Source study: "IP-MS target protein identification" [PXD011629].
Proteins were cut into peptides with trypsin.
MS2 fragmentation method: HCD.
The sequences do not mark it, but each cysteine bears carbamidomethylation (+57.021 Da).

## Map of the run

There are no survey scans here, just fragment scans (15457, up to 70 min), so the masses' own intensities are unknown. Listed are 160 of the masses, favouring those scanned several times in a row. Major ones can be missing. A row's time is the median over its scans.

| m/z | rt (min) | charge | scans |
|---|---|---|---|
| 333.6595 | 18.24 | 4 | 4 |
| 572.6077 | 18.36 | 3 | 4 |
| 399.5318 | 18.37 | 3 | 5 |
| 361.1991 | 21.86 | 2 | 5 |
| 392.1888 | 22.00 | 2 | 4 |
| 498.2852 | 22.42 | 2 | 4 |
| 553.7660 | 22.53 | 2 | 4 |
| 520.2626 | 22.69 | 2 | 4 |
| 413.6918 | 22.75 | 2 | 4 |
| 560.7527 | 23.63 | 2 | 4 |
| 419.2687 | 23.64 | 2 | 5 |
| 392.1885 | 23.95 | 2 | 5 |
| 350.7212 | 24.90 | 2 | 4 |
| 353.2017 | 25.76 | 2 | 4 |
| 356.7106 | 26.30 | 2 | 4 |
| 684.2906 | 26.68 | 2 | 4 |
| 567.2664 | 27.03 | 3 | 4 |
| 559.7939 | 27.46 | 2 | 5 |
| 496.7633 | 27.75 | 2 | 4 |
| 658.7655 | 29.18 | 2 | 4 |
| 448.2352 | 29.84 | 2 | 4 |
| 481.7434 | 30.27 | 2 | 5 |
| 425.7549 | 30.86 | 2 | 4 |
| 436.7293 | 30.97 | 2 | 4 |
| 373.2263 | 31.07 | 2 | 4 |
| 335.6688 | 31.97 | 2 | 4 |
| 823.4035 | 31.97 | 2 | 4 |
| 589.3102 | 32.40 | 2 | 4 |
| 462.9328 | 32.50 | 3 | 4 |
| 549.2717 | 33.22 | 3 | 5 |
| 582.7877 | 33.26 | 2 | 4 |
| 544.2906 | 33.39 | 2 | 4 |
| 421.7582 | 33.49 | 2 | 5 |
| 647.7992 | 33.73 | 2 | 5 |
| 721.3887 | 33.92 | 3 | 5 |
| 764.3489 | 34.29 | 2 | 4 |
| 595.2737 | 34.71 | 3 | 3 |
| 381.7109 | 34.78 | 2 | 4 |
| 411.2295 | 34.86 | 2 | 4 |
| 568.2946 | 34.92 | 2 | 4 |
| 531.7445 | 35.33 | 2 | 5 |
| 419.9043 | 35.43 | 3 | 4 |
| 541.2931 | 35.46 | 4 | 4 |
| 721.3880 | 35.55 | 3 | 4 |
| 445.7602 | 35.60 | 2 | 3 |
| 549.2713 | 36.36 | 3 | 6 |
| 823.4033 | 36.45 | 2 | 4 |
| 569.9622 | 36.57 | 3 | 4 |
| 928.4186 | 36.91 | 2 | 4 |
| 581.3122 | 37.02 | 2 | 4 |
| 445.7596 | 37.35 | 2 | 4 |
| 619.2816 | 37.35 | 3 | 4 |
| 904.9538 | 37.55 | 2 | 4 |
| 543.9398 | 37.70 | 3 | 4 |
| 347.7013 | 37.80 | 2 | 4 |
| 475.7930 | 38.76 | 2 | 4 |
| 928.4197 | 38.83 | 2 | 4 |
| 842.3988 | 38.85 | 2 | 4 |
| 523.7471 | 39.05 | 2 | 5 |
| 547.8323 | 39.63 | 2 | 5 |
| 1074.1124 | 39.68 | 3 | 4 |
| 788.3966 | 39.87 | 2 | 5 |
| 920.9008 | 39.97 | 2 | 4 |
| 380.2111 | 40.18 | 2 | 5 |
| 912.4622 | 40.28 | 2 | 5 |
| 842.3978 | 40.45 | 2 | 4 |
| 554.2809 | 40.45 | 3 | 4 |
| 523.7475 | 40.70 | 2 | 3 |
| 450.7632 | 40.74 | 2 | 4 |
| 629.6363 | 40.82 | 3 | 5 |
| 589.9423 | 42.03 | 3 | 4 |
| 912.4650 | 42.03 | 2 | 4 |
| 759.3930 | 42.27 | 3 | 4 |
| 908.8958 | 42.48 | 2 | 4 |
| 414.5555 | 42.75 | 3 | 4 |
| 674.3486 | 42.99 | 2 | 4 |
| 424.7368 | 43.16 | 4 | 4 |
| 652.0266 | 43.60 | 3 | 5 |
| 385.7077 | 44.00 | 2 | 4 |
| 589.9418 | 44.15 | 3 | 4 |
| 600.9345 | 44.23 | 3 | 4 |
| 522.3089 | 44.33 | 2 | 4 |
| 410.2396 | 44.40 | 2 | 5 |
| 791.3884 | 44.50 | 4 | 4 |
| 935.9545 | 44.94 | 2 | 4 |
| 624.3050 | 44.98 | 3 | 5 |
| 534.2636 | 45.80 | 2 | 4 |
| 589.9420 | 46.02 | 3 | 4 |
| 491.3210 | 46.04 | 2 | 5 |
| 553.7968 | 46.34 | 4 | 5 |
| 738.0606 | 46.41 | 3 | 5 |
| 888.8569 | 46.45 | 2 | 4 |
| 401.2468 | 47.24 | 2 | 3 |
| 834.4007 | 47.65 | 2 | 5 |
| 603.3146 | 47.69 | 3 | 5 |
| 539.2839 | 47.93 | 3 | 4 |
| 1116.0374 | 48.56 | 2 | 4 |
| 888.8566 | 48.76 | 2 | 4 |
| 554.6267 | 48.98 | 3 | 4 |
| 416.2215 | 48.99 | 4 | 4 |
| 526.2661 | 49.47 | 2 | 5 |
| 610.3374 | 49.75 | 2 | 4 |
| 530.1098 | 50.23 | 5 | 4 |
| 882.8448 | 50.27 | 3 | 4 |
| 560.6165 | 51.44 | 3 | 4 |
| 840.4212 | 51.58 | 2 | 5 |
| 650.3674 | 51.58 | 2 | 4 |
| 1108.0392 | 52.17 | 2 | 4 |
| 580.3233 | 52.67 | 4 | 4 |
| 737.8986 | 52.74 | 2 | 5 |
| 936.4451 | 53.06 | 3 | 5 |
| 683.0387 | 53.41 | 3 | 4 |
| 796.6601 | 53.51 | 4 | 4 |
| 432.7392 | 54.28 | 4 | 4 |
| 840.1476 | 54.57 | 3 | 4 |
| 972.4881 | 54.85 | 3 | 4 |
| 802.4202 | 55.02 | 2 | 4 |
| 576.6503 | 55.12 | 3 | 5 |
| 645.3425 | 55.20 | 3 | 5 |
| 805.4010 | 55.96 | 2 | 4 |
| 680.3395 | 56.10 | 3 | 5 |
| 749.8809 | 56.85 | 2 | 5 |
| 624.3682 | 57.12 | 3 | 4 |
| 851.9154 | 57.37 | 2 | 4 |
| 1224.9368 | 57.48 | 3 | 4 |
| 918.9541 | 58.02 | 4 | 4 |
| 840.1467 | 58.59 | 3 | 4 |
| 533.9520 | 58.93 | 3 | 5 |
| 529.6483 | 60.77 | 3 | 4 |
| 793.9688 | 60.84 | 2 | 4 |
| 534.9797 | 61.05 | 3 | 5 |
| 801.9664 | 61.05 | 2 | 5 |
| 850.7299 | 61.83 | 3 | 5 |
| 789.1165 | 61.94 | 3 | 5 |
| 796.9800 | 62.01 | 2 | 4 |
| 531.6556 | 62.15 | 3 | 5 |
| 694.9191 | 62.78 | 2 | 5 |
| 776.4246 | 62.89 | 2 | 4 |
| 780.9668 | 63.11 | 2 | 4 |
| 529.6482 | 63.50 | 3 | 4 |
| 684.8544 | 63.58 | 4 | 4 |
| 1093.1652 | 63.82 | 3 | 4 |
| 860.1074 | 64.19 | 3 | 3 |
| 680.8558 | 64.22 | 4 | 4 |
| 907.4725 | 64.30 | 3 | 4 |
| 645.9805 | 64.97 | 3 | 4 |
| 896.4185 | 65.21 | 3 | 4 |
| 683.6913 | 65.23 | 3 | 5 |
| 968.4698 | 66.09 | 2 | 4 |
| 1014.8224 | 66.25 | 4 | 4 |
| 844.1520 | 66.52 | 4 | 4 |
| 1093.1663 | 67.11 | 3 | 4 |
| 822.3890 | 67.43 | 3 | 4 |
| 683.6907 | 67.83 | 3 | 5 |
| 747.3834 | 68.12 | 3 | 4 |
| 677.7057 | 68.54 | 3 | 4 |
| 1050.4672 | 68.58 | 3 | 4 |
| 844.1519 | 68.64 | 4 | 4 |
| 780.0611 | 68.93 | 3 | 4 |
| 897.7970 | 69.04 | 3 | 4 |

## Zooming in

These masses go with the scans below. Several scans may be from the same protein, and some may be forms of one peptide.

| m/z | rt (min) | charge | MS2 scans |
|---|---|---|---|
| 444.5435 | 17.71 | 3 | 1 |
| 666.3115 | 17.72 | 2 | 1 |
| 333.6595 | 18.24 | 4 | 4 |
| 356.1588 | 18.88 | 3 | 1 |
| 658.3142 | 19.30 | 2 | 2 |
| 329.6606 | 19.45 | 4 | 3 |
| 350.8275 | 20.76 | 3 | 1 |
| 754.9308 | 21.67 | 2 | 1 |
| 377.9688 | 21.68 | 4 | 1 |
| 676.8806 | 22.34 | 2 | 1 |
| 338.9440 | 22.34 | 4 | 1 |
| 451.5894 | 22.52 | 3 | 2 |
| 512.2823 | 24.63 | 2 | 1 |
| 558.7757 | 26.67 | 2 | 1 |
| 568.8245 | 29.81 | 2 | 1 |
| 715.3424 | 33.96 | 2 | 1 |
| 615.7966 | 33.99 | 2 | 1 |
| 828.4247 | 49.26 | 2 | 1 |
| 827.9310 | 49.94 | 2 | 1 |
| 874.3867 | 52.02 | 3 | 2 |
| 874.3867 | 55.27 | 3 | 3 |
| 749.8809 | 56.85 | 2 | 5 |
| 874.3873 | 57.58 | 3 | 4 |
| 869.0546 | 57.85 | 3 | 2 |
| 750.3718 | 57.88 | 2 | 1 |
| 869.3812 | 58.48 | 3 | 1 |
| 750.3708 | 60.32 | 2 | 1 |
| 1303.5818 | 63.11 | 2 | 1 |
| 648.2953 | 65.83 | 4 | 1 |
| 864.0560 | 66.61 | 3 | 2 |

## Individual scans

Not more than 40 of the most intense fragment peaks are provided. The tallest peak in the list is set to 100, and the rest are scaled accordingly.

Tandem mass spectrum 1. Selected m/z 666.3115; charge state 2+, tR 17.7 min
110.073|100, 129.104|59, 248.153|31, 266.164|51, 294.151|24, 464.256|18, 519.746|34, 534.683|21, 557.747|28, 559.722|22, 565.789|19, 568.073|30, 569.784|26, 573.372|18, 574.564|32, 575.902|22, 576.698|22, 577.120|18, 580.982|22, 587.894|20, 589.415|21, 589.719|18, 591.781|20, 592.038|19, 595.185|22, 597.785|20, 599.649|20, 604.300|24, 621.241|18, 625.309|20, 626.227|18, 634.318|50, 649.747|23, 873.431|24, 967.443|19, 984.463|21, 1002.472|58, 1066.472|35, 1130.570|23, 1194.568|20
Fragment annotation: 294.151 = y2, 1066.472 = y9, 1194.568 = y10, 597.785 = y10^2, 266.164 = b2, 967.443 = b8, 519.746 = b9^2, 129.104 = y1-18, 464.256 = y4-64, 873.431 = y8-64, 1002.472 = y9-64, 1130.570 = y10-64, 565.789 = y10-64^2, 248.153 = b2-18, 634.318 = precursor-64^2, 110.073 = H immonium
Call: HKETGNHYAM(+15.99)K (strong, 90%)

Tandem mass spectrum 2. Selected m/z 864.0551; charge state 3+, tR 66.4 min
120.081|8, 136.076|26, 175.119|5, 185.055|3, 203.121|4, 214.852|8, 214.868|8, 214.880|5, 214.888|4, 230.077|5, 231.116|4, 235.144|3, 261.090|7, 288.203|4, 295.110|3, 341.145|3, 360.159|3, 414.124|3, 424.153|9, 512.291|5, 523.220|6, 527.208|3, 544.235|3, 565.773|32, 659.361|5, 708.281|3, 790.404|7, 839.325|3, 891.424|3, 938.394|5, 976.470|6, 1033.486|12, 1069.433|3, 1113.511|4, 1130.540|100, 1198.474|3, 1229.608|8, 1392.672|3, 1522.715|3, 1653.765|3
Fragment annotation: 175.119 = y1, 288.203 = y2, 512.291 = y4, 659.361 = y5, 790.404 = y6, 976.470 = y8, 1033.486 = y9, 1130.540 = y10, 565.773 = y10^2, 1229.608 = y11, 1392.672 = y12, 230.077 = b2, 708.281 = b6, 839.325 = b7, 938.394 = b8, 1069.433 = b9, 1198.474 = b10, 1113.511 = y10-17, 414.124 = b4-18, 527.208 = b5-18, 203.121 = int MV-28, 231.116 = int MV, 261.090 = int ME, 295.110 = int YM, 341.145 = int PGGE, 360.159 = int VME, 424.153 = int MEY, 523.220 = int N(+0.98)LYM, 120.081 = F immonium, 136.076 = Y immonium
Call: DNSN(+0.98)LYMVMEYVPGGEMFSHLR (moderate, 80%)

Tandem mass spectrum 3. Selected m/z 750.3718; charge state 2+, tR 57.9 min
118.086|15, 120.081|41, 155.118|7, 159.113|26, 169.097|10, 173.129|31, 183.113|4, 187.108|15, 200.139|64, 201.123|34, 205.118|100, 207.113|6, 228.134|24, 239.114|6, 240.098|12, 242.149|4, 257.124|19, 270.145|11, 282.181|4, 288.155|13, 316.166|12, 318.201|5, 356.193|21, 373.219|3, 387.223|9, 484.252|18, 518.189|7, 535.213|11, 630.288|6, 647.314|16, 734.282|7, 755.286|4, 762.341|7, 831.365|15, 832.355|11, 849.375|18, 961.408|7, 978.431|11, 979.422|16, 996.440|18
Fragment annotation: 118.086 = y1, 205.118 = y2, 318.201 = y3, 228.134 = b2, 356.193 = b3, 484.252 = b4, 647.314 = b5, 762.341 = b6, 849.375 = b7, 996.440 = b8, 187.108 = y2-18, 387.223 = y4-18, 630.288 = b5-17, 831.365 = b7-18, 978.431 = b8-18, 979.422 = b8-17, 200.139 = a2, 173.129 = int SL-28, 183.113 = int SL-18, 201.123 = int SL, 242.149 = int IQ, 257.124 = int QQ, 270.145 = int SLS-18, 288.155 = int SLS, 535.213 = int QQYN(+0.98), 120.081 = F immonium
Call: NIQQYN(+0.98)SFVSLSV (very strong, 99%)

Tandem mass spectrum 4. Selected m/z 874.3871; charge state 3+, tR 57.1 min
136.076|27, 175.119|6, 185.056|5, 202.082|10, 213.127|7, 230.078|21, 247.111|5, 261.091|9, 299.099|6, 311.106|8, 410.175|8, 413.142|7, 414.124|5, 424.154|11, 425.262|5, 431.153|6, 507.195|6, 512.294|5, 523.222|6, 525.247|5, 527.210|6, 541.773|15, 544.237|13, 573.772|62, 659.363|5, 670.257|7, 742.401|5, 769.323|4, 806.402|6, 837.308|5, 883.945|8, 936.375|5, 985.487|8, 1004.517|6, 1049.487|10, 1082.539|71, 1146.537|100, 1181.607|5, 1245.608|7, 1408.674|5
Fragment annotation: 175.119 = y1, 425.262 = y3, 512.294 = y4, 659.363 = y5, 806.402 = y6, 1049.487 = y9, 525.247 = y9^2, 1146.537 = y10, 573.772 = y10^2, 1245.608 = y11, 1408.674 = y12, 230.078 = b2, 431.153 = b4, 544.237 = b5, 742.401 = y6-64, 985.487 = y9-64, 1082.539 = y10-64, 541.773 = y10-64^2, 1181.607 = y11-64, 299.099 = b3-18, 413.142 = b4-18, 414.124 = b4-17, 527.210 = b5-17, 837.308 = b7-17, 936.375 = b8-17, 202.082 = a2, 247.111 = int M(+15.99)V, 261.091 = int ME, 311.106 = int YM(+15.99), 410.175 = int YM(+15.99)V, 424.154 = int MEY, 507.195 = int M(+15.99)VME, 523.222 = int VMEY, 136.076 = Y immonium
Call: DNSNLYM(+15.99)VMEYVPGGEM(+15.99)FSHLR (moderate, 80%); or DNSNLYMVM(+15.99)EYVPGGEM(+15.99)FSHLR (very weak, 20%)
Same sequence; the site is what is uncertain.

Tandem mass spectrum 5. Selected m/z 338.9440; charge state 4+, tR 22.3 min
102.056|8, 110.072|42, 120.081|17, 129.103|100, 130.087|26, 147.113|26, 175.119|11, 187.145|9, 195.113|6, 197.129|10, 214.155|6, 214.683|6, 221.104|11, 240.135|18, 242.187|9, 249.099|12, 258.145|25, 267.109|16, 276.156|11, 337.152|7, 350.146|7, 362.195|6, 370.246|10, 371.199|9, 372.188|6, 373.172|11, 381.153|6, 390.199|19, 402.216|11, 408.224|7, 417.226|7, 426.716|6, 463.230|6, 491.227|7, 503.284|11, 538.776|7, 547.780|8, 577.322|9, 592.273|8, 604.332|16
Fragment annotation: 147.113 = y1, 276.156 = y2, 390.199 = y3, 503.284 = y4, 604.332 = y5, 371.199 = y6^2, 242.187 = b2, 370.246 = b3, 129.103 = y1-18, 130.087 = y1-17, 258.145 = y2-18, 372.188 = y3-18, 373.172 = y3-17, 362.195 = y6-18^2, 426.716 = y7-18^2, 547.780 = y9-17^2, 417.226 = b7-17^2, 249.099 = int EH-18, 267.109 = int EH, 102.056 = E immonium, 110.072 = H immonium
Call: LKQIEHTLNEK (very strong, 99%)

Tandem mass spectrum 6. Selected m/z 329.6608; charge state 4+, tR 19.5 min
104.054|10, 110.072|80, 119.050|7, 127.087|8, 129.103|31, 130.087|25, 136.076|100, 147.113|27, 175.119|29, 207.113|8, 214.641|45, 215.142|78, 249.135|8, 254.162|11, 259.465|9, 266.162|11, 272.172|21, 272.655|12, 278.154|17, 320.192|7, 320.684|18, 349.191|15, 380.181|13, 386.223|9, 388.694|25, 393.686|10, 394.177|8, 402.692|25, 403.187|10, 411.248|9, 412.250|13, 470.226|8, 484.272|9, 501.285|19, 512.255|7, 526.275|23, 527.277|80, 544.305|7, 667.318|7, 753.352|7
Fragment annotation: 147.113 = y1, 278.154 = y2, 349.191 = y3, 512.255 = y4, 266.162 = b2, 667.318 = b6, 402.692 = b7^2, 129.103 = y1-18, 130.087 = y1-17, 249.135 = b2-17, 393.686 = b7-18^2, 394.177 = b7-17^2, 104.054 = M immonium, 110.072 = H immonium, 136.076 = Y immonium
Call: HKETGNHYAMK (very strong, 99%)

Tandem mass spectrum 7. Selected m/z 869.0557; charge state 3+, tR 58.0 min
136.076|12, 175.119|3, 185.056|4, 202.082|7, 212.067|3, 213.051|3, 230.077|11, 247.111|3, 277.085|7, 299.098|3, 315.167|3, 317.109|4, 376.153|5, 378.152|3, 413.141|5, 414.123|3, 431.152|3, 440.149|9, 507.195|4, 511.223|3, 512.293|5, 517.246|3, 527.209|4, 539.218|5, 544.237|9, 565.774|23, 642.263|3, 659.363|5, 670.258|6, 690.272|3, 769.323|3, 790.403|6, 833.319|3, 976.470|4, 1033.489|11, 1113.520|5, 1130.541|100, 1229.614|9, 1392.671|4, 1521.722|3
Fragment annotation: 175.119 = y1, 512.293 = y4, 659.363 = y5, 790.403 = y6, 976.470 = y8, 1033.489 = y9, 517.246 = y9^2, 1130.541 = y10, 565.774 = y10^2, 1229.614 = y11, 1392.671 = y12, 1521.722 = y13, 230.077 = b2, 317.109 = b3, 431.152 = b4, 544.237 = b5, 1113.520 = y10-17, 212.067 = b2-18, 213.051 = b2-17, 299.098 = b3-18, 413.141 = b4-18, 414.123 = b4-17, 527.209 = b5-17, 690.272 = b6-17, 202.082 = a2, 247.111 = int VM(+15.99), 277.085 = int M(+15.99)E, 315.167 = int SNL, 376.153 = int VM(+15.99)E, 378.152 = int MVM(+15.99), 440.149 = int M(+15.99)EY, 507.195 = int MVM(+15.99)E, 539.218 = int VM(+15.99)EY, 136.076 = Y immonium
Call: DNSNLYMVM(+15.99)EYVPGGEMFSHLR (weak, 50%); or DNSNLYM(+15.99)VMEYVPGGEMFSHLR (weak, 50%)
Same sequence; the site is what is uncertain.

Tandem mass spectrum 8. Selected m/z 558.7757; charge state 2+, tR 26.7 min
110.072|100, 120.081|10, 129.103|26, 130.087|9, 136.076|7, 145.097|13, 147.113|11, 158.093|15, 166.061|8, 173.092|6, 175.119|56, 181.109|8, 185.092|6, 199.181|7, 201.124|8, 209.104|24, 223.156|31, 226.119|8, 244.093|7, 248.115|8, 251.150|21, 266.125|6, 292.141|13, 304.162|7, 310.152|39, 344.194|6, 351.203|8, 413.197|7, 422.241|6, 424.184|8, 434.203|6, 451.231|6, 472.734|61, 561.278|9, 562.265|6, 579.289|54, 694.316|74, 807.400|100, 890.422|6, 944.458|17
Fragment annotation: 175.119 = y1, 304.162 = y2, 451.231 = y3, 579.289 = y4, 694.316 = y5, 807.400 = y6, 944.458 = y7, 472.734 = y7^2, 173.092 = b2, 310.152 = b3, 158.093 = y1-17, 434.203 = y3-17, 561.278 = y4-18, 562.265 = y4-17, 292.141 = b3-18, 145.097 = a2, 181.109 = int AH-28, 209.104 = int AH, 223.156 = int HL-28, 244.093 = int DQ, 251.150 = int HL, 110.072 = H immonium, 120.081 = F immonium
Call: TAHLDQFER (very strong, 99%)

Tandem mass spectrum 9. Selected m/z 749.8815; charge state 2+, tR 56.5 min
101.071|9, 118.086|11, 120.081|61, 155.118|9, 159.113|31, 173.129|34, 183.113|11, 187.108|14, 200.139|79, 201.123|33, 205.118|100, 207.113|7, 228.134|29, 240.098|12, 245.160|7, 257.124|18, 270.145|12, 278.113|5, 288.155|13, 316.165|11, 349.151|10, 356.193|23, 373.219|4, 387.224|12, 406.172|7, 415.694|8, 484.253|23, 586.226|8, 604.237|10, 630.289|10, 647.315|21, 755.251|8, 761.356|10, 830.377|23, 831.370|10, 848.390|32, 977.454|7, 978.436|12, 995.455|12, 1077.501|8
Compared with scan 3, the neutral mass is about 0.98 Da lighter. Recurring here: that scan's b2, b3, b4, b5, y1 and y2. Moved by the same mass: scan 3's b6 to 761.356, b7 to 848.390, b8 to 995.455.
Fragment annotation: 118.086 = y1, 205.118 = y2, 228.134 = b2, 356.193 = b3, 484.253 = b4, 647.315 = b5, 761.356 = b6, 848.390 = b7, 995.455 = b8, 187.108 = y2-18, 387.224 = y4-18, 630.289 = b5-17, 830.377 = b7-18, 831.370 = b7-17, 977.454 = b8-18, 978.436 = b8-17, 1077.501 = b9-17, 200.139 = a2, 173.129 = int SL-28, 183.113 = int SL-18, 201.123 = int SL, 257.124 = int QQ, 270.145 = int SLS-18, 278.113 = int YN, 288.155 = int SLS, 349.151 = int NSF, 406.172 = int QYN, 101.071 = Q immonium, 120.081 = F immonium
Call: NIQQYNSFVSLSV (very strong, 99%)

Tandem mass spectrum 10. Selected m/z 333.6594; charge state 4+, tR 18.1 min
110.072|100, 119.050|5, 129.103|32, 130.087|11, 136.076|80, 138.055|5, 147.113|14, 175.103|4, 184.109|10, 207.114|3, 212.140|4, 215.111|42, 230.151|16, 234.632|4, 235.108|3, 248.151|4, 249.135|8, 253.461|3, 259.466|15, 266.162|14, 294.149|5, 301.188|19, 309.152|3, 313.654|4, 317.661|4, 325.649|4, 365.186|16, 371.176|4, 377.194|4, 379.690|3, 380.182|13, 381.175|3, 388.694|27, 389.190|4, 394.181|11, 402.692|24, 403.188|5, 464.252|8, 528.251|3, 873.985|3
Relative to scan 6, the neutral mass is about 15.99 Da heavier. The peaks in common include that scan's b2, b7^2 and y1. Moved by the same mass: scan 6's y2 to 294.149, y3 to 365.186, y4 to 528.251.
Fragment annotation: 147.113 = y1, 294.149 = y2, 365.186 = y3, 528.251 = y4, 266.162 = b2, 402.692 = b7^2, 129.103 = y1-18, 130.087 = y1-17, 230.151 = y2-64, 301.188 = y3-64, 464.252 = y4-64, 248.151 = b2-18, 249.135 = b2-17, 377.194 = b3-18, 325.649 = b6-17^2, 394.181 = b7-17^2, 317.661 = precursor-64^4, 207.114 = int YA-28, 235.108 = int YA, 110.072 = H immonium, 136.076 = Y immonium
Call: HKETGNHYAM(+15.99)K (very strong, 99%)

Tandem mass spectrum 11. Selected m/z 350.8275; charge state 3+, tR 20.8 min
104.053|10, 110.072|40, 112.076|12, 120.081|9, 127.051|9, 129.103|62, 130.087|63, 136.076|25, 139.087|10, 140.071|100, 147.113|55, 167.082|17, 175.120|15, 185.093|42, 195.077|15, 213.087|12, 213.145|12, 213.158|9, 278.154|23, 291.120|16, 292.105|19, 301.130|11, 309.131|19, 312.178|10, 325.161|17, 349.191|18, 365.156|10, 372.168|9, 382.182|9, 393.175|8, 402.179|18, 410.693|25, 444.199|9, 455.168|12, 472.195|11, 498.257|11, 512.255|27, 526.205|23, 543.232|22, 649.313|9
Compared with scan 6, this peptide measures about 265.15 Da lighter. Shared peaks include that scan's y1, y2, y3 and y4.
Fragment annotation: 147.113 = y1, 278.154 = y2, 349.191 = y3, 512.255 = y4, 649.313 = y5, 325.161 = y5^2, 382.182 = y6^2, 410.693 = y7^2, 129.103 = y1-18, 130.087 = y1-17, 402.179 = y7-17^2, 213.087 = b2-18, 301.130 = int HY, 309.131 = int GNH, 372.168 = int HYA, 472.195 = int GNHY, 104.053 = M immonium, 110.072 = H immonium, 136.076 = Y immonium
Call: ETGNHYAMK (very strong, 99%)

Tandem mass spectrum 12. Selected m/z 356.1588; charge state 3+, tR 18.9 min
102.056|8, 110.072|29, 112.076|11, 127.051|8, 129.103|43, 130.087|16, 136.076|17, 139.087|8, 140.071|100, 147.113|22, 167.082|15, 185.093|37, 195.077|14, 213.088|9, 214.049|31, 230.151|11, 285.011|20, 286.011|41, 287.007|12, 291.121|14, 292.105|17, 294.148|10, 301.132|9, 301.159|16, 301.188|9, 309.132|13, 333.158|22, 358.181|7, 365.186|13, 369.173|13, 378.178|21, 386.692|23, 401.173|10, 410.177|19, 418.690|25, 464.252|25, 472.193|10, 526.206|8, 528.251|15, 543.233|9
Against scan 11, the neutral mass is about 15.99 Da heavier. The peaks in common include that scan's y1. Moved by the same mass, divided by the ion's charge: scan 11's y2 to 294.148, y3 to 365.186, y4 to 528.251, y5^2 to 333.158, y7^2 to 418.690.
Fragment annotation: 147.113 = y1, 294.148 = y2, 365.186 = y3, 528.251 = y4, 333.158 = y5^2, 418.690 = y7^2, 129.103 = y1-18, 130.087 = y1-17, 230.151 = y2-64, 301.188 = y3-64, 464.252 = y4-64, 301.159 = y5-64^2, 386.692 = y7-64^2, 410.177 = y7-17^2, 213.088 = b2-18, 102.056 = a1, 309.132 = int GNH, 472.193 = int GNHY, 110.072 = H immonium, 136.076 = Y immonium
Call: ETGNHYAM(+15.99)K (very strong, 99%)

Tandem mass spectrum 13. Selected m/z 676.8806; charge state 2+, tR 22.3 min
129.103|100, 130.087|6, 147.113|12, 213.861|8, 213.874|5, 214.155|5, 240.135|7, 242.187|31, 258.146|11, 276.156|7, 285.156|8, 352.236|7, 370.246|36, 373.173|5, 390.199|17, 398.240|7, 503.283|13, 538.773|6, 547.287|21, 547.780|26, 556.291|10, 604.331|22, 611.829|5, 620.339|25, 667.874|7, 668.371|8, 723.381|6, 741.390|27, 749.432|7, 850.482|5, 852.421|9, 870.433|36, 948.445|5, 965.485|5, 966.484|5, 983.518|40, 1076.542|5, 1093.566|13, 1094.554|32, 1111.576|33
Same neutral mass as scan 5, in a different charge state and at about the same time. The peaks in common include that scan's b2, b3, y1, y2, y3, y4 and y5.
Fragment annotation: 147.113 = y1, 276.156 = y2, 390.199 = y3, 503.283 = y4, 604.331 = y5, 741.390 = y6, 870.433 = y7, 983.518 = y8, 1111.576 = y9, 556.291 = y9^2, 620.339 = y10^2, 242.187 = b2, 370.246 = b3, 749.432 = b6, 850.482 = b7, 129.103 = y1-18, 130.087 = y1-17, 258.146 = y2-18, 373.173 = y3-17, 723.381 = y6-18, 852.421 = y7-18, 966.484 = y8-17, 1093.566 = y9-18, 1094.554 = y9-17, 547.287 = y9-18^2, 547.780 = y9-17^2, 611.829 = y10-17^2, 352.236 = b3-18, 667.874 = precursor-18^2, 668.371 = precursor-17^2
Call: LKQIEHTLNEK (very strong, 99%)

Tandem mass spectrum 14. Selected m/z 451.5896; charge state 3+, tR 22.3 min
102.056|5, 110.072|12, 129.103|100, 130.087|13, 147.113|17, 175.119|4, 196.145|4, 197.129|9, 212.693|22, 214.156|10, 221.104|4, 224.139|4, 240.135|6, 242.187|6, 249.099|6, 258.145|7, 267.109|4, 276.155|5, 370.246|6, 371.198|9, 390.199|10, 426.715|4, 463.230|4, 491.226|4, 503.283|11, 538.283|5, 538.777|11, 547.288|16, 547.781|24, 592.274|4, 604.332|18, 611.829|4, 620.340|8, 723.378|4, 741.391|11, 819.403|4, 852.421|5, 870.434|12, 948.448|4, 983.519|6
The same neutral mass as scan 5, at another charge and at about the same time. Recurring here: that scan's b2, b3, y1, y2, y3, y4, y5 and y6^2.
Fragment annotation: 147.113 = y1, 276.155 = y2, 390.199 = y3, 503.283 = y4, 604.332 = y5, 741.391 = y6, 371.198 = y6^2, 870.434 = y7, 983.519 = y8, 620.340 = y10^2, 242.187 = b2, 370.246 = b3, 129.103 = y1-18, 130.087 = y1-17, 258.145 = y2-18, 723.378 = y6-18, 852.421 = y7-18, 426.715 = y7-18^2, 547.288 = y9-18^2, 547.781 = y9-17^2, 611.829 = y10-17^2, 249.099 = int EH-18, 267.109 = int EH, 102.056 = E immonium, 110.072 = H immonium
Call: LKQIEHTLNEK (very strong, 99%)

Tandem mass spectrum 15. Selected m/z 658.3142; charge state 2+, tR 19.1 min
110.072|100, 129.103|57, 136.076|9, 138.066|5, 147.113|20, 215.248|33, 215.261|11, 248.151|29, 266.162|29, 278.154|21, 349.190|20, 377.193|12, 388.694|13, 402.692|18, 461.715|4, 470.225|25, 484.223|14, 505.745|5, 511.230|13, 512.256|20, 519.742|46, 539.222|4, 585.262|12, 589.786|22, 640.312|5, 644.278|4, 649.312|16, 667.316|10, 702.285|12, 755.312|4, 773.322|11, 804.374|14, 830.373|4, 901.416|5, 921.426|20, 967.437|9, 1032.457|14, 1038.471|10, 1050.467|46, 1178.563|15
Same neutral mass as scan 6, at another charge and at about the same time. Shared peaks include that scan's b2, b6, b7^2, y1, y2, y3 and y4.
Fragment annotation: 147.113 = y1, 278.154 = y2, 349.190 = y3, 512.256 = y4, 649.312 = y5, 921.426 = y8, 1050.467 = y9, 1178.563 = y10, 589.786 = y10^2, 266.162 = b2, 667.316 = b6, 804.374 = b7, 402.692 = b7^2, 967.437 = b8, 484.223 = b8^2, 1038.471 = b9, 519.742 = b9^2, 585.262 = b10^2, 129.103 = y1-18, 1032.457 = y9-18, 248.151 = b2-18, 377.193 = b3-18, 511.230 = b9-17^2, 110.072 = H immonium, 136.076 = Y immonium
Call: HKETGNHYAMK (very strong, 99%)

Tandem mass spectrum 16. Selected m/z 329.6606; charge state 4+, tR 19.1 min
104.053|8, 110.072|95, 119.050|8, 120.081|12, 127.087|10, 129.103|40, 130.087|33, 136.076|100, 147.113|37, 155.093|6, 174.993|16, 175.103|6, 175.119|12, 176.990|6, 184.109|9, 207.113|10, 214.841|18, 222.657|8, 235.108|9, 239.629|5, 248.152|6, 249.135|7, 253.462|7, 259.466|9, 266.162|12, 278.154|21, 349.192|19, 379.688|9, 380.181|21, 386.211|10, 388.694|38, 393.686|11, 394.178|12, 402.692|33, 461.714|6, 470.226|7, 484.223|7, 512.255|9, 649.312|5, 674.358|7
Same neutral mass as scan 15, in a different charge state and at about the same time. The peaks in common include scan 15's b2, b7^2, b8^2, y1, y2, y3, y4 and y5.
Fragment annotation: 147.113 = y1, 278.154 = y2, 349.192 = y3, 512.255 = y4, 649.312 = y5, 266.162 = b2, 402.692 = b7^2, 484.223 = b8^2, 129.103 = y1-18, 130.087 = y1-17, 248.152 = b2-18, 249.135 = b2-17, 393.686 = b7-18^2, 394.178 = b7-17^2, 207.113 = int YA-28, 235.108 = int YA, 104.053 = M immonium, 110.072 = H immonium, 136.076 = Y immonium
Call: HKETGNHYAMK (very strong, 99%)

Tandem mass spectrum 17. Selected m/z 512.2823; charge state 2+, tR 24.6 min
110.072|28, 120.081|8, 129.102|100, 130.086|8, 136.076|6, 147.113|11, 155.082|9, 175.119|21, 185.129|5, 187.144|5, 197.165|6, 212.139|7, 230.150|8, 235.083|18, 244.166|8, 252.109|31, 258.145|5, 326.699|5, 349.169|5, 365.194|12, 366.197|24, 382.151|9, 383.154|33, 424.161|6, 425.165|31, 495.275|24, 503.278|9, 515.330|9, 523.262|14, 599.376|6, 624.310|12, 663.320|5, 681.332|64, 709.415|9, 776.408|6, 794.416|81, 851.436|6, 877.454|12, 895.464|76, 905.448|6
Fragment annotation: 175.119 = y1, 523.262 = y5, 624.310 = y6, 681.332 = y7, 794.416 = y8, 895.464 = y9, 230.150 = b2, 663.320 = y7-18, 776.408 = y8-18, 877.454 = y9-18, 212.139 = b2-18, 503.278 = precursor-18^2, 120.081 = F immonium
Call: KTLGTGSFGR (very strong, 99%)

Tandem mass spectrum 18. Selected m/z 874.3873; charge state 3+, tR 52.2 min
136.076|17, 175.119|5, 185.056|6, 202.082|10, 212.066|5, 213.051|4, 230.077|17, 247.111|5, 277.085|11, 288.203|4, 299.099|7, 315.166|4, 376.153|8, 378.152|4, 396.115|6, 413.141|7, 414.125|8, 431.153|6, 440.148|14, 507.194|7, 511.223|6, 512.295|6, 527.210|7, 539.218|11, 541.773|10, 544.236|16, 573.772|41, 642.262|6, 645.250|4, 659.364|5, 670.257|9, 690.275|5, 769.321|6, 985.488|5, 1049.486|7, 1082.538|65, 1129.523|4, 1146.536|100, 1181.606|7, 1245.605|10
Fragment annotation: 175.119 = y1, 288.203 = y2, 512.295 = y4, 659.364 = y5, 1049.486 = y9, 1146.536 = y10, 573.772 = y10^2, 1245.605 = y11, 230.077 = b2, 431.153 = b4, 544.236 = b5, 985.488 = y9-64, 1082.538 = y10-64, 541.773 = y10-64^2, 1181.606 = y11-64, 212.066 = b2-18, 213.051 = b2-17, 299.099 = b3-18, 413.141 = b4-18, 414.125 = b4-17, 527.210 = b5-17, 690.275 = b6-17, 202.082 = a2, 247.111 = int VM(+15.99), 277.085 = int M(+15.99)E, 315.166 = int SNL, 376.153 = int VM(+15.99)E, 378.152 = int MVM(+15.99), 440.148 = int M(+15.99)EY, 507.194 = int MVM(+15.99)E, 539.218 = int VM(+15.99)EY, 136.076 = Y immonium
Call: DNSNLYMVM(+15.99)EYVPGGEM(+15.99)FSHLR (weak, 55%); or DNSNLYM(+15.99)VMEYVPGGEM(+15.99)FSHLR (very weak, 35%)
Same sequence; the site is what is uncertain.

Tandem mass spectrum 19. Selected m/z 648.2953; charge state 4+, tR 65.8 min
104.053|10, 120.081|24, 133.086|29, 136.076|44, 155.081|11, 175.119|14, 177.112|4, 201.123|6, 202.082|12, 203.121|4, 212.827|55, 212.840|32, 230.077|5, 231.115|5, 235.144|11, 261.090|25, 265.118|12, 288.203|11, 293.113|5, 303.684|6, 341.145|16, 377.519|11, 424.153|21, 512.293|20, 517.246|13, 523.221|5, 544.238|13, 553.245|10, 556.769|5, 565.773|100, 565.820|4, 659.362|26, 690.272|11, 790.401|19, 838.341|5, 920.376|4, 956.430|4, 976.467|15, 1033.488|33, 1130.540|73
Fragment annotation: 175.119 = y1, 288.203 = y2, 512.293 = y4, 659.362 = y5, 790.401 = y6, 976.467 = y8, 1033.488 = y9, 517.246 = y9^2, 1130.540 = y10, 565.773 = y10^2, 377.519 = y10^3, 230.077 = b2, 544.238 = b5, 838.341 = b7, 556.769 = y10-18^2, 690.272 = b6-17, 920.376 = b8-17, 202.082 = a2, 155.081 = int PG, 203.121 = int MV-28, 231.115 = int MV, 261.090 = int ME, 265.118 = int EY-28, 293.113 = int EY, 341.145 = int PGGE, 424.153 = int MEY, 523.221 = int VMEY, 104.053 = M immonium, 120.081 = F immonium, 136.076 = Y immonium
Call: DNSNLYMVMEYVPGGEMFSHLR as its M+1 isotope (very strong, 99%)

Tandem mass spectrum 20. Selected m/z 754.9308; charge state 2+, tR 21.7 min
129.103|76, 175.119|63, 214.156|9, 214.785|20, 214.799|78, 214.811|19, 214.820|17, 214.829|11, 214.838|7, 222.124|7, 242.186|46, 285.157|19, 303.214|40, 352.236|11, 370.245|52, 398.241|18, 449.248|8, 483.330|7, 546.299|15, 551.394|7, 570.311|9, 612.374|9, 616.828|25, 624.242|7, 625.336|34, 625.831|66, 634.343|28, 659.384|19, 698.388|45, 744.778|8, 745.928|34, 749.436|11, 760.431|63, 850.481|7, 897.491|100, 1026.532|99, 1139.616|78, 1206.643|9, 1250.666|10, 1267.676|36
Relative to scan 14, this peptide measures about 156.10 Da heavier. Shared peaks include that scan's b2 and b3. Moved by the same mass: scan 14's y1 to 303.214 (y2 here), y3 to 546.299 (y4 here), y4 to 659.384 (y5 here), y5 to 760.431 (y6 here), y6 to 897.491 (y7 here).
Fragment annotation: 175.119 = y1, 303.214 = y2, 546.299 = y4, 659.384 = y5, 760.431 = y6, 897.491 = y7, 449.248 = y7^2, 1026.532 = y8, 1139.616 = y9, 570.311 = y9^2, 1267.676 = y10, 634.343 = y10^2, 698.388 = y11^2, 242.186 = b2, 370.245 = b3, 483.330 = b4, 612.374 = b5, 749.436 = b6, 850.481 = b7, 1206.643 = b10, 625.336 = y10-18^2, 625.831 = y10-17^2, 352.236 = b3-18, 745.928 = precursor-18^2
Call: LKQIEHTLNEKR (very strong, 99%)

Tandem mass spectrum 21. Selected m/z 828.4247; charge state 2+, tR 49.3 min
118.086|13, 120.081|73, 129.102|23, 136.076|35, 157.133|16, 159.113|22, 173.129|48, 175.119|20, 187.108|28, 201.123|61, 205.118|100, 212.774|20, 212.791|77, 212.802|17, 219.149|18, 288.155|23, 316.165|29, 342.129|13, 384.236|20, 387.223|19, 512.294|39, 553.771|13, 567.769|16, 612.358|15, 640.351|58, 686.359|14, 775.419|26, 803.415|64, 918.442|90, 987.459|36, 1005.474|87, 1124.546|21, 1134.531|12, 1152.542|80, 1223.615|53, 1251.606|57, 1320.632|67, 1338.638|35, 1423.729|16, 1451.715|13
Compared with scan 3, the neutral mass is about 156.11 Da heavier. Shared peaks include scan 3's y1 and y2. Shifted by that mass: that scan's b2 to 384.236 (b3 here), b3 to 512.294 (b4 here), b4 to 640.351 (b5 here), b5 to 803.415 (b6 here), b6 to 918.442 (b7 here).
Fragment annotation: 118.086 = y1, 205.118 = y2, 384.236 = b3, 512.294 = b4, 640.351 = b5, 803.415 = b6, 918.442 = b7, 1005.474 = b8, 1152.542 = b9, 1251.606 = b10, 1338.638 = b11, 1451.715 = b12, 187.108 = y2-18, 387.223 = y4-18, 987.459 = b8-18, 1134.531 = b9-18, 567.769 = b9-18^2, 1320.632 = b11-18, 612.358 = a5, 775.419 = a6, 1124.546 = a9, 1223.615 = a10, 1423.729 = a12, 173.129 = int SL-28, 201.123 = int SL, 288.155 = int SLS, 120.081 = F immonium, 136.076 = Y immonium
Call: RNIQQYN(+0.98)SFVSLSV (very strong, 99%)

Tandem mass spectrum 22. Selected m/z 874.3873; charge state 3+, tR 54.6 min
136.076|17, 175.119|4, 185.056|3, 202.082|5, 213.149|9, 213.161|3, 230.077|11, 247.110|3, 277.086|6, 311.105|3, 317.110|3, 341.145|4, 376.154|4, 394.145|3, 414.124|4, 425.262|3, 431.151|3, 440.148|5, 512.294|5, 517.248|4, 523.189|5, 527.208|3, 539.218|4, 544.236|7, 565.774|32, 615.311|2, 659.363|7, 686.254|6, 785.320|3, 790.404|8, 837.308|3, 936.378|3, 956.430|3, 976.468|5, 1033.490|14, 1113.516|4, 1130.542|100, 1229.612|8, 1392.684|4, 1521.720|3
Fragment annotation: 175.119 = y1, 425.262 = y3, 512.294 = y4, 659.363 = y5, 790.404 = y6, 976.468 = y8, 1033.490 = y9, 517.248 = y9^2, 1130.542 = y10, 565.774 = y10^2, 1229.612 = y11, 615.311 = y11^2, 1392.684 = y12, 1521.720 = y13, 230.077 = b2, 317.110 = b3, 431.151 = b4, 544.236 = b5, 1113.516 = y10-17, 414.124 = b4-17, 527.208 = b5-17, 837.308 = b7-17, 936.378 = b8-17, 202.082 = a2, 247.110 = int M(+15.99)V, 277.086 = int M(+15.99)E, 311.105 = int YM(+15.99), 341.145 = int PGGE, 376.154 = int VM(+15.99)E, 394.145 = int M(+15.99)VM(+15.99), 440.148 = int M(+15.99)EY, 523.189 = int M(+15.99)VM(+15.99)E, 539.218 = int VM(+15.99)EY, 136.076 = Y immonium
Call: DNSNLYM(+15.99)VM(+15.99)EYVPGGEMFSHLR (very strong, 99%)

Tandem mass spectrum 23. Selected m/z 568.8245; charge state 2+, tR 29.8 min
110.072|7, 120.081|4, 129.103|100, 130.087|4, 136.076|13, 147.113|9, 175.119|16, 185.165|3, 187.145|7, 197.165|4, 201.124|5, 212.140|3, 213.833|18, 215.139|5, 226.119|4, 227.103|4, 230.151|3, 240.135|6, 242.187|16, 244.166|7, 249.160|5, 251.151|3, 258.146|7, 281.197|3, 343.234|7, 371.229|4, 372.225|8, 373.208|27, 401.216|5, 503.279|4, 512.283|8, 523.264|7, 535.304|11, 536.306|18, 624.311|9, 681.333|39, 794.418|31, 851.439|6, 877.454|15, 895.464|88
Fragment annotation: 175.119 = y1, 523.264 = y5, 624.311 = y6, 681.333 = y7, 794.418 = y8, 895.464 = y9, 512.283 = y10^2, 242.187 = b2, 343.234 = b3, 877.454 = y9-18, 503.279 = y10-18^2, 187.145 = int TL-28, 212.140 = int KT-18, 215.139 = int TL, 230.151 = int KT, 373.208 = int TLGT, 120.081 = F immonium
Call: IKTLGTGSFGR (weak, 50%); or LKTLGTGSFGR (weak, 50%)
These differ only by I and L, which have the same mass.

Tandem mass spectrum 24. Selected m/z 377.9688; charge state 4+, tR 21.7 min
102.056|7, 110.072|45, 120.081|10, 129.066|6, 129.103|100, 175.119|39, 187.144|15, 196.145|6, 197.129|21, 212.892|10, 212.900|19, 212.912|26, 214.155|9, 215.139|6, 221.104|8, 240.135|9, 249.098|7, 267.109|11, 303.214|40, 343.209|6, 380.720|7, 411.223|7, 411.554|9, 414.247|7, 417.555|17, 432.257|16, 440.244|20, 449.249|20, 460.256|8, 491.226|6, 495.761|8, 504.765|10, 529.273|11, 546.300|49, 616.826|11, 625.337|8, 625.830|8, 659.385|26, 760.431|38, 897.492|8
The same neutral mass as scan 20, at another charge and at about the same time. Shared peaks include scan 20's y1, y2, y4, y5, y6, y7 and y7^2.
Fragment annotation: 175.119 = y1, 303.214 = y2, 432.257 = y3, 546.300 = y4, 659.385 = y5, 760.431 = y6, 380.720 = y6^2, 897.492 = y7, 449.249 = y7^2, 414.247 = y3-18, 529.273 = y4-17, 440.244 = y7-18^2, 504.765 = y8-18^2, 625.337 = y10-18^2, 625.830 = y10-17^2, 187.144 = int TL-28, 197.129 = int TL-18, 215.139 = int TL, 249.098 = int EH-18, 267.109 = int EH, 102.056 = E immonium, 110.072 = H immonium
Call: LKQIEHTLNEKR (very strong, 99%)

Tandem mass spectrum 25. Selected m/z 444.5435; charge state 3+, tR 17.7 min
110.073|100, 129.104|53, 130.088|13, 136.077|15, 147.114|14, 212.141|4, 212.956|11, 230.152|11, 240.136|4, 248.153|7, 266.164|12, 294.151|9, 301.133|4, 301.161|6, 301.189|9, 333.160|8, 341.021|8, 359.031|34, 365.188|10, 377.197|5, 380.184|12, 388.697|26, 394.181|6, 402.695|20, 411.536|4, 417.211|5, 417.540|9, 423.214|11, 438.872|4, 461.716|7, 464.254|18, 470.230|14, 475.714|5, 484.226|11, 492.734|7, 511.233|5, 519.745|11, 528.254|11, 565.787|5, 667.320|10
Same neutral mass as scan 10, in a different charge state and at about the same time. The peaks in common include that scan's b2, b7^2, y1, y2, y3 and y4.
Fragment annotation: 147.114 = y1, 294.151 = y2, 365.188 = y3, 528.254 = y4, 333.160 = y5^2, 266.164 = b2, 667.320 = b6, 402.695 = b7^2, 484.226 = b8^2, 519.745 = b9^2, 129.104 = y1-18, 130.088 = y1-17, 230.152 = y2-64, 301.189 = y3-64, 464.254 = y4-64, 301.161 = y5-64^2, 248.153 = b2-18, 377.197 = b3-18, 394.181 = b7-17^2, 475.714 = b8-17^2, 511.233 = b9-17^2, 423.214 = precursor-64^3, 438.872 = precursor-17^3, 301.133 = int HY, 110.073 = H immonium, 136.077 = Y immonium
Call: HKETGNHYAM(+15.99)K (very strong, 99%)

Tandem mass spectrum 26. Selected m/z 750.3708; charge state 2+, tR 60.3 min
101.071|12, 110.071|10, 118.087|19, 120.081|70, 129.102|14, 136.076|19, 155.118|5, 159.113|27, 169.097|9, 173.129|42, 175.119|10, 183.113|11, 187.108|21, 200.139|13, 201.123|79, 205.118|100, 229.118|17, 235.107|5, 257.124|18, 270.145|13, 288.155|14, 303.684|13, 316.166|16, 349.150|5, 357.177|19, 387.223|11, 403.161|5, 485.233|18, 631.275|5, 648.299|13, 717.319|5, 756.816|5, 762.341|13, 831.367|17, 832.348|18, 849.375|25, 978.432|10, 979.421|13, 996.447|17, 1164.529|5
The same precursor as scan 3, but 2 min later. A modification may sit on another residue here, which would move the fragments between the two sites. Shared peaks include that scan's b6, b7, b8, y1 and y2.
Fragment annotation: 118.087 = y1, 205.118 = y2, 229.118 = b2, 357.177 = b3, 485.233 = b4, 648.299 = b5, 762.341 = b6, 849.375 = b7, 996.447 = b8, 187.108 = y2-18, 387.223 = y4-18, 631.275 = b5-17, 831.367 = b7-18, 832.348 = b7-17, 978.432 = b8-18, 979.421 = b8-17, 1164.529 = b10-18, 201.123 = a2, 235.107 = int SF, 257.124 = int QQ, 270.145 = int SLS-18, 288.155 = int SLS, 349.150 = int NSF, 101.071 = Q immonium, 120.081 = F immonium, 136.076 = Y immonium
Call: N(+0.98)IQQYNSFVSLSV (strong, 95%)

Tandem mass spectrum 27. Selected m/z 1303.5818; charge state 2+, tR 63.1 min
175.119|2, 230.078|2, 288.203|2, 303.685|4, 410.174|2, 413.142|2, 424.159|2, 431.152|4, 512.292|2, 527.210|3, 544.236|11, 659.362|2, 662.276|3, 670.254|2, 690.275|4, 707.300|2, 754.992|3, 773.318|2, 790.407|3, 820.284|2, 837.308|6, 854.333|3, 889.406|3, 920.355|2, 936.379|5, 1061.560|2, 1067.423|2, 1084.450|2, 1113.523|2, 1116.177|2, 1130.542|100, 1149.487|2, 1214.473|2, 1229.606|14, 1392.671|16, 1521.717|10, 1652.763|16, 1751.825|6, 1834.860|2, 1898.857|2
Fragment annotation: 175.119 = y1, 288.203 = y2, 512.292 = y4, 659.362 = y5, 790.407 = y6, 1130.542 = y10, 1229.606 = y11, 1392.671 = y12, 1521.717 = y13, 1652.763 = y14, 1751.825 = y15, 1898.857 = y16, 230.078 = b2, 431.152 = b4, 544.236 = b5, 707.300 = b6, 854.333 = b7, 1084.450 = b9, 1113.523 = y10-17, 1834.860 = y16-64, 413.142 = b4-18, 527.210 = b5-17, 690.275 = b6-17, 837.308 = b7-17, 889.406 = b8-64, 936.379 = b8-17, 1067.423 = b9-17, 1149.487 = b10-64, 410.174 = int YM(+15.99)V
Call: DNSNLYM(+15.99)VMEYVPGGEMFSHLR as its M+1 isotope (very strong, 99%)

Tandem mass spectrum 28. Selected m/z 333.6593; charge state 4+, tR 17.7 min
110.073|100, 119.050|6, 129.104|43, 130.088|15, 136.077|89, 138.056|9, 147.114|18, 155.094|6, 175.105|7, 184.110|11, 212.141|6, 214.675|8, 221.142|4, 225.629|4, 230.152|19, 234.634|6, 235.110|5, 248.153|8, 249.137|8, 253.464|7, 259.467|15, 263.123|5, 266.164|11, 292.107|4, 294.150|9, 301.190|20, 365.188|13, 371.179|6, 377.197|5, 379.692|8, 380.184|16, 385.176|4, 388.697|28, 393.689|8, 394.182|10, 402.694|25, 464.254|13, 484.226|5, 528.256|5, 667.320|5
Same precursor as scan 10 and at about the same time. Shared peaks include that scan's b2, b7^2, y1, y2, y3 and y4.
Fragment annotation: 147.114 = y1, 294.150 = y2, 365.188 = y3, 528.256 = y4, 266.164 = b2, 667.320 = b6, 402.694 = b7^2, 484.226 = b8^2, 129.104 = y1-18, 130.088 = y1-17, 230.152 = y2-64, 301.190 = y3-64, 464.254 = y4-64, 248.153 = b2-18, 249.137 = b2-17, 377.197 = b3-18, 393.689 = b7-18^2, 394.182 = b7-17^2, 235.110 = int YA, 110.073 = H immonium, 136.077 = Y immonium
Call: HKETGNHYAM(+15.99)K (very strong, 99%)

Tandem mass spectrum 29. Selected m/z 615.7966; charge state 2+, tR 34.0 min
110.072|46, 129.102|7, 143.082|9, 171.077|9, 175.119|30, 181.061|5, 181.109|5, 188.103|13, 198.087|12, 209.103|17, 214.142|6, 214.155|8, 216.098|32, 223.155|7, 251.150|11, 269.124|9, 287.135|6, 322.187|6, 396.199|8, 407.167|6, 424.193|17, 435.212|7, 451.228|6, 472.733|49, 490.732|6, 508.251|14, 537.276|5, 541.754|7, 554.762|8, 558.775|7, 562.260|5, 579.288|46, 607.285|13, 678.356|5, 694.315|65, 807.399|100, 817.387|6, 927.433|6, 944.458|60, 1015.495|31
Compared with scan 8, the neutral mass is about 114.04 Da heavier. The peaks in common include scan 8's y1, y3, y4, y5, y6, y7 and y7^2. Moved by the same mass: scan 8's b2 to 287.135 (b3 here), b3 to 424.193 (b4 here).
Fragment annotation: 175.119 = y1, 451.228 = y3, 579.288 = y4, 694.315 = y5, 807.399 = y6, 944.458 = y7, 472.733 = y7^2, 1015.495 = y8, 508.251 = y8^2, 558.775 = y9^2, 216.098 = b2, 287.135 = b3, 424.193 = b4, 537.276 = b5, 927.433 = b8, 562.260 = y4-17, 198.087 = b2-18, 269.124 = b3-18, 407.167 = b4-17, 188.103 = a2, 396.199 = a4, 607.285 = precursor-17^2, 181.109 = int AH-28, 209.103 = int AH, 223.155 = int HL-28, 251.150 = int HL, 322.187 = int AHL, 110.072 = H immonium
Call: NTAHLDQFER (very strong, 99%)

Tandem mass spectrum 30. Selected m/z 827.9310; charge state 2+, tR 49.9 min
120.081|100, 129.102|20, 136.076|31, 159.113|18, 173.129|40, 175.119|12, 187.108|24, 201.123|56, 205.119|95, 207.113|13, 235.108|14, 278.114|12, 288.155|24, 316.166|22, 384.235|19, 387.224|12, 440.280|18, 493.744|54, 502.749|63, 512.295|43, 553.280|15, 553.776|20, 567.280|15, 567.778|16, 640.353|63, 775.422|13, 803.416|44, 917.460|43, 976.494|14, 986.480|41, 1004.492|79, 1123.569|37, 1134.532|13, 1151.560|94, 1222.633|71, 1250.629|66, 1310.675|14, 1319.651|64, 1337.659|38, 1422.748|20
Against scan 21, this peptide measures about 0.99 Da lighter. Shared peaks include scan 21's b3, b4, b5, b6 and y2. Moved by the same mass: that scan's b7 to 917.460, b8 to 1004.492, b9 to 1151.560, b10 to 1250.629, b11 to 1337.659.
Fragment annotation: 205.119 = y2, 384.235 = b3, 512.295 = b4, 640.353 = b5, 803.416 = b6, 917.460 = b7, 1004.492 = b8, 502.749 = b8^2, 1151.560 = b9, 1250.629 = b10, 1337.659 = b11, 187.108 = y2-18, 387.224 = y4-18, 986.480 = b8-18, 493.744 = b8-18^2, 1134.532 = b9-17, 567.280 = b9-18^2, 1319.651 = b11-18, 775.422 = a6, 976.494 = a8, 1123.569 = a9, 1222.633 = a10, 173.129 = int SL-28, 201.123 = int SL, 207.113 = int SF-28, 235.108 = int SF, 278.114 = int YN, 288.155 = int SLS, 120.081 = F immonium, 136.076 = Y immonium, 567.778 = b9-18^2 iso1
Call: RNIQQYNSFVSLSV (very strong, 99%)

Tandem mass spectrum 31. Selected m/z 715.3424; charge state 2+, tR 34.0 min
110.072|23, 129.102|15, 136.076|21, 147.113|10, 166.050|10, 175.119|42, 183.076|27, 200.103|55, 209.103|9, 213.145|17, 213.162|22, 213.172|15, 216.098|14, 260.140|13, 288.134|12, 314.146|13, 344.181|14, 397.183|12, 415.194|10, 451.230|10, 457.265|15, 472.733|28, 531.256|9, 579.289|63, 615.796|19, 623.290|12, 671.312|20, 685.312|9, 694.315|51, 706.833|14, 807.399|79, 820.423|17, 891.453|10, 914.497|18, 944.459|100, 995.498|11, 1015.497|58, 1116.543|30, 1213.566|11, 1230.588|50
Compared with scan 29, this peptide measures about 199.09 Da heavier. Shared peaks include that scan's y1, y3, y4, y5, y6, y7, y7^2 and y8. Shifted by that mass: scan 29's b2 to 415.194 (b4 here), b4 to 623.290 (b6 here).
Fragment annotation: 175.119 = y1, 451.230 = y3, 579.289 = y4, 694.315 = y5, 807.399 = y6, 944.459 = y7, 472.733 = y7^2, 1015.497 = y8, 1116.543 = y9, 1230.588 = y10, 615.796 = y10^2, 200.103 = b2, 314.146 = b3, 415.194 = b4, 623.290 = b6, 1213.566 = y10-17, 671.312 = y11-17^2, 183.076 = b2-17, 397.183 = b4-18, 706.833 = precursor-17^2, 209.103 = int AH, 216.098 = int NT, 110.072 = H immonium
Call: AQNTAHLDQFER (very strong, 99%)

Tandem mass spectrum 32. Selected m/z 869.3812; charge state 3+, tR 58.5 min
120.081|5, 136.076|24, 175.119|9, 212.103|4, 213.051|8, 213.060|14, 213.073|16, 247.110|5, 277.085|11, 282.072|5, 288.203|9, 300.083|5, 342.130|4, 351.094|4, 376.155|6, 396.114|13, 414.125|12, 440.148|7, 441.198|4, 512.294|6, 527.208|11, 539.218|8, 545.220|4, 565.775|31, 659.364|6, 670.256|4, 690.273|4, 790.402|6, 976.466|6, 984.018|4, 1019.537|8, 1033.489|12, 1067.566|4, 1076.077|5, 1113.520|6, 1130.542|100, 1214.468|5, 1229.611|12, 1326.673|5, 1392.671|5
Compared with scan 22, this peptide measures about 15.02 Da lighter. Recurring here: that scan's y5, y6, y8, y9, y10, y10^2, y11 and y12.
Fragment annotation: 175.119 = y1, 288.203 = y2, 512.294 = y4, 659.364 = y5, 790.402 = y6, 976.466 = y8, 1033.489 = y9, 1130.542 = y10, 565.775 = y10^2, 1229.611 = y11, 1392.671 = y12, 545.220 = b5, 1214.468 = b10, 1113.520 = y10-17, 213.051 = b2-18, 300.083 = b3-18, 414.125 = b4-18, 527.208 = b5-18, 690.273 = b6-18, 212.103 = int PGG, 247.110 = int VM(+15.99), 277.085 = int M(+15.99)E, 376.155 = int VM(+15.99)E, 440.148 = int M(+15.99)EY, 539.218 = int VM(+15.99)EY, 120.081 = F immonium, 136.076 = Y immonium
Call: DN(+0.98)SNLYMVM(+15.99)EYVPGGEMFSHLR (weak, 50%); or DNSN(+0.98)LYM(+15.99)VMEYVPGGEMFSHLR (very weak, 25%); or DNSN(+0.98)LYMVM(+15.99)EYVPGGEMFSHLR (very weak, 20%)
Same sequence; the site is what is uncertain.

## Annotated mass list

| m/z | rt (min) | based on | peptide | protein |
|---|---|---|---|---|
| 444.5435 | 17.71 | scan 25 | HKETGNHYAM(+15.99)K | PRKACA |
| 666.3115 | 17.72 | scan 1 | HKETGNHYAM(+15.99)K | PRKACA |
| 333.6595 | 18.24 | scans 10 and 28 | HKETGNHYAM(+15.99)K | PRKACA |
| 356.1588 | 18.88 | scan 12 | ETGNHYAM(+15.99)K | PRKACA |
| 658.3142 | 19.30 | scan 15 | HKETGNHYAMK | PRKACA |
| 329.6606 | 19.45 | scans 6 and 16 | HKETGNHYAMK | PRKACA |
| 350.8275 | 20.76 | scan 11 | ETGNHYAMK | PRKACA |
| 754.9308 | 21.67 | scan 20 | LKQIEHTLNEKR | PRKACA (or a close relative) |
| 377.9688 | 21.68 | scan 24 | LKQIEHTLNEKR | PRKACA (or a close relative) |
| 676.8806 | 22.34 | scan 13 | LKQIEHTLNEK | PRKACA (or a close relative) |
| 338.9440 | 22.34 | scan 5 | LKQIEHTLNEK | PRKACA (or a close relative) |
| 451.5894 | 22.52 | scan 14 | LKQIEHTLNEK | PRKACA (or a close relative) |
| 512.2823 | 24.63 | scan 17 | KTLGTGSFGR | PRKACA (or a close relative) |
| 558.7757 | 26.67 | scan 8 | TAHLDQFER | PRKACA |
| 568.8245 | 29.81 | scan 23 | IKTLGTGSFGR (I or L uncertain) | PRKACA |
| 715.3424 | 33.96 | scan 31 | AQNTAHLDQFER | PRKACA |
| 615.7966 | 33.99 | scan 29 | NTAHLDQFER | PRKACA |
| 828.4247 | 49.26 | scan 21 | RNIQQYN(+0.98)SFVSLSV | PRKAR1A (or a close relative) |
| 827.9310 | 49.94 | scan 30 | RNIQQYNSFVSLSV | PRKAR1A (or a close relative) |
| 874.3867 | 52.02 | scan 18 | DNSNLYMVM(+15.99)EYVPGGEM(+15.99)FSHLR (site uncertain) | PRKACA (or a close relative) |
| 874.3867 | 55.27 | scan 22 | DNSNLYM(+15.99)VM(+15.99)EYVPGGEMFSHLR | PRKACA (or a close relative) |
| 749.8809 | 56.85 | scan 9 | NIQQYNSFVSLSV | PRKAR1A (or a close relative) |
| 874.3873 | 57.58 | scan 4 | DNSNLYM(+15.99)VMEYVPGGEM(+15.99)FSHLR (site uncertain) | PRKACA (or a close relative) |
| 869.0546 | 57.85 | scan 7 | DNSNLYMVM(+15.99)EYVPGGEMFSHLR (site uncertain) | PRKACA (or a close relative) |
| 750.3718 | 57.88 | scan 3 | NIQQYN(+0.98)SFVSLSV | PRKAR1A (or a close relative) |
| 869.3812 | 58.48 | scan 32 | DN(+0.98)SNLYMVM(+15.99)EYVPGGEMFSHLR (site uncertain) | PRKACA (or a close relative) |
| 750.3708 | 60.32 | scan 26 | N(+0.98)IQQYNSFVSLSV | PRKAR1A (or a close relative) |
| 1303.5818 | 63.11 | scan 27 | DNSNLYM(+15.99)VMEYVPGGEMFSHLR as its M+1 isotope | PRKACA (or a close relative) |
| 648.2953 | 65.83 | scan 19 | DNSNLYMVMEYVPGGEMFSHLR as its M+1 isotope | PRKACA (or a close relative) |
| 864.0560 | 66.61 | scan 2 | DNSN(+0.98)LYMVMEYVPGGEMFSHLR (uncertain) | PRKACA (or a close relative), if the peptide is right |

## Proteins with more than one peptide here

- Scans 1, 4, 5, 6, 7, 8, 10, 11, 12, 13, 14, 15, 16, 17, 18, 19, 20, 22, 23, 24, 25, 27, 28, 29, 31 and 32: 10 peptides of cAMP-dependent protein kinase catalytic subunit alpha (PRKACA, P17612, Homo sapiens). These scans cover residues 35-57, 63-73, 83-94 and 113-134 of its 351 residues. 4 of the peptides could also come from a close relative. Scan 2 may belong here too.
- Scans 3, 9, 21, 26 and 30: 2 peptides of cAMP-dependent protein kinase type I-alpha regulatory subunit (PRKAR1A, P10644, Homo sapiens). These scans cover residues 368-381 of its 381 residues. Each could also come from a close relative.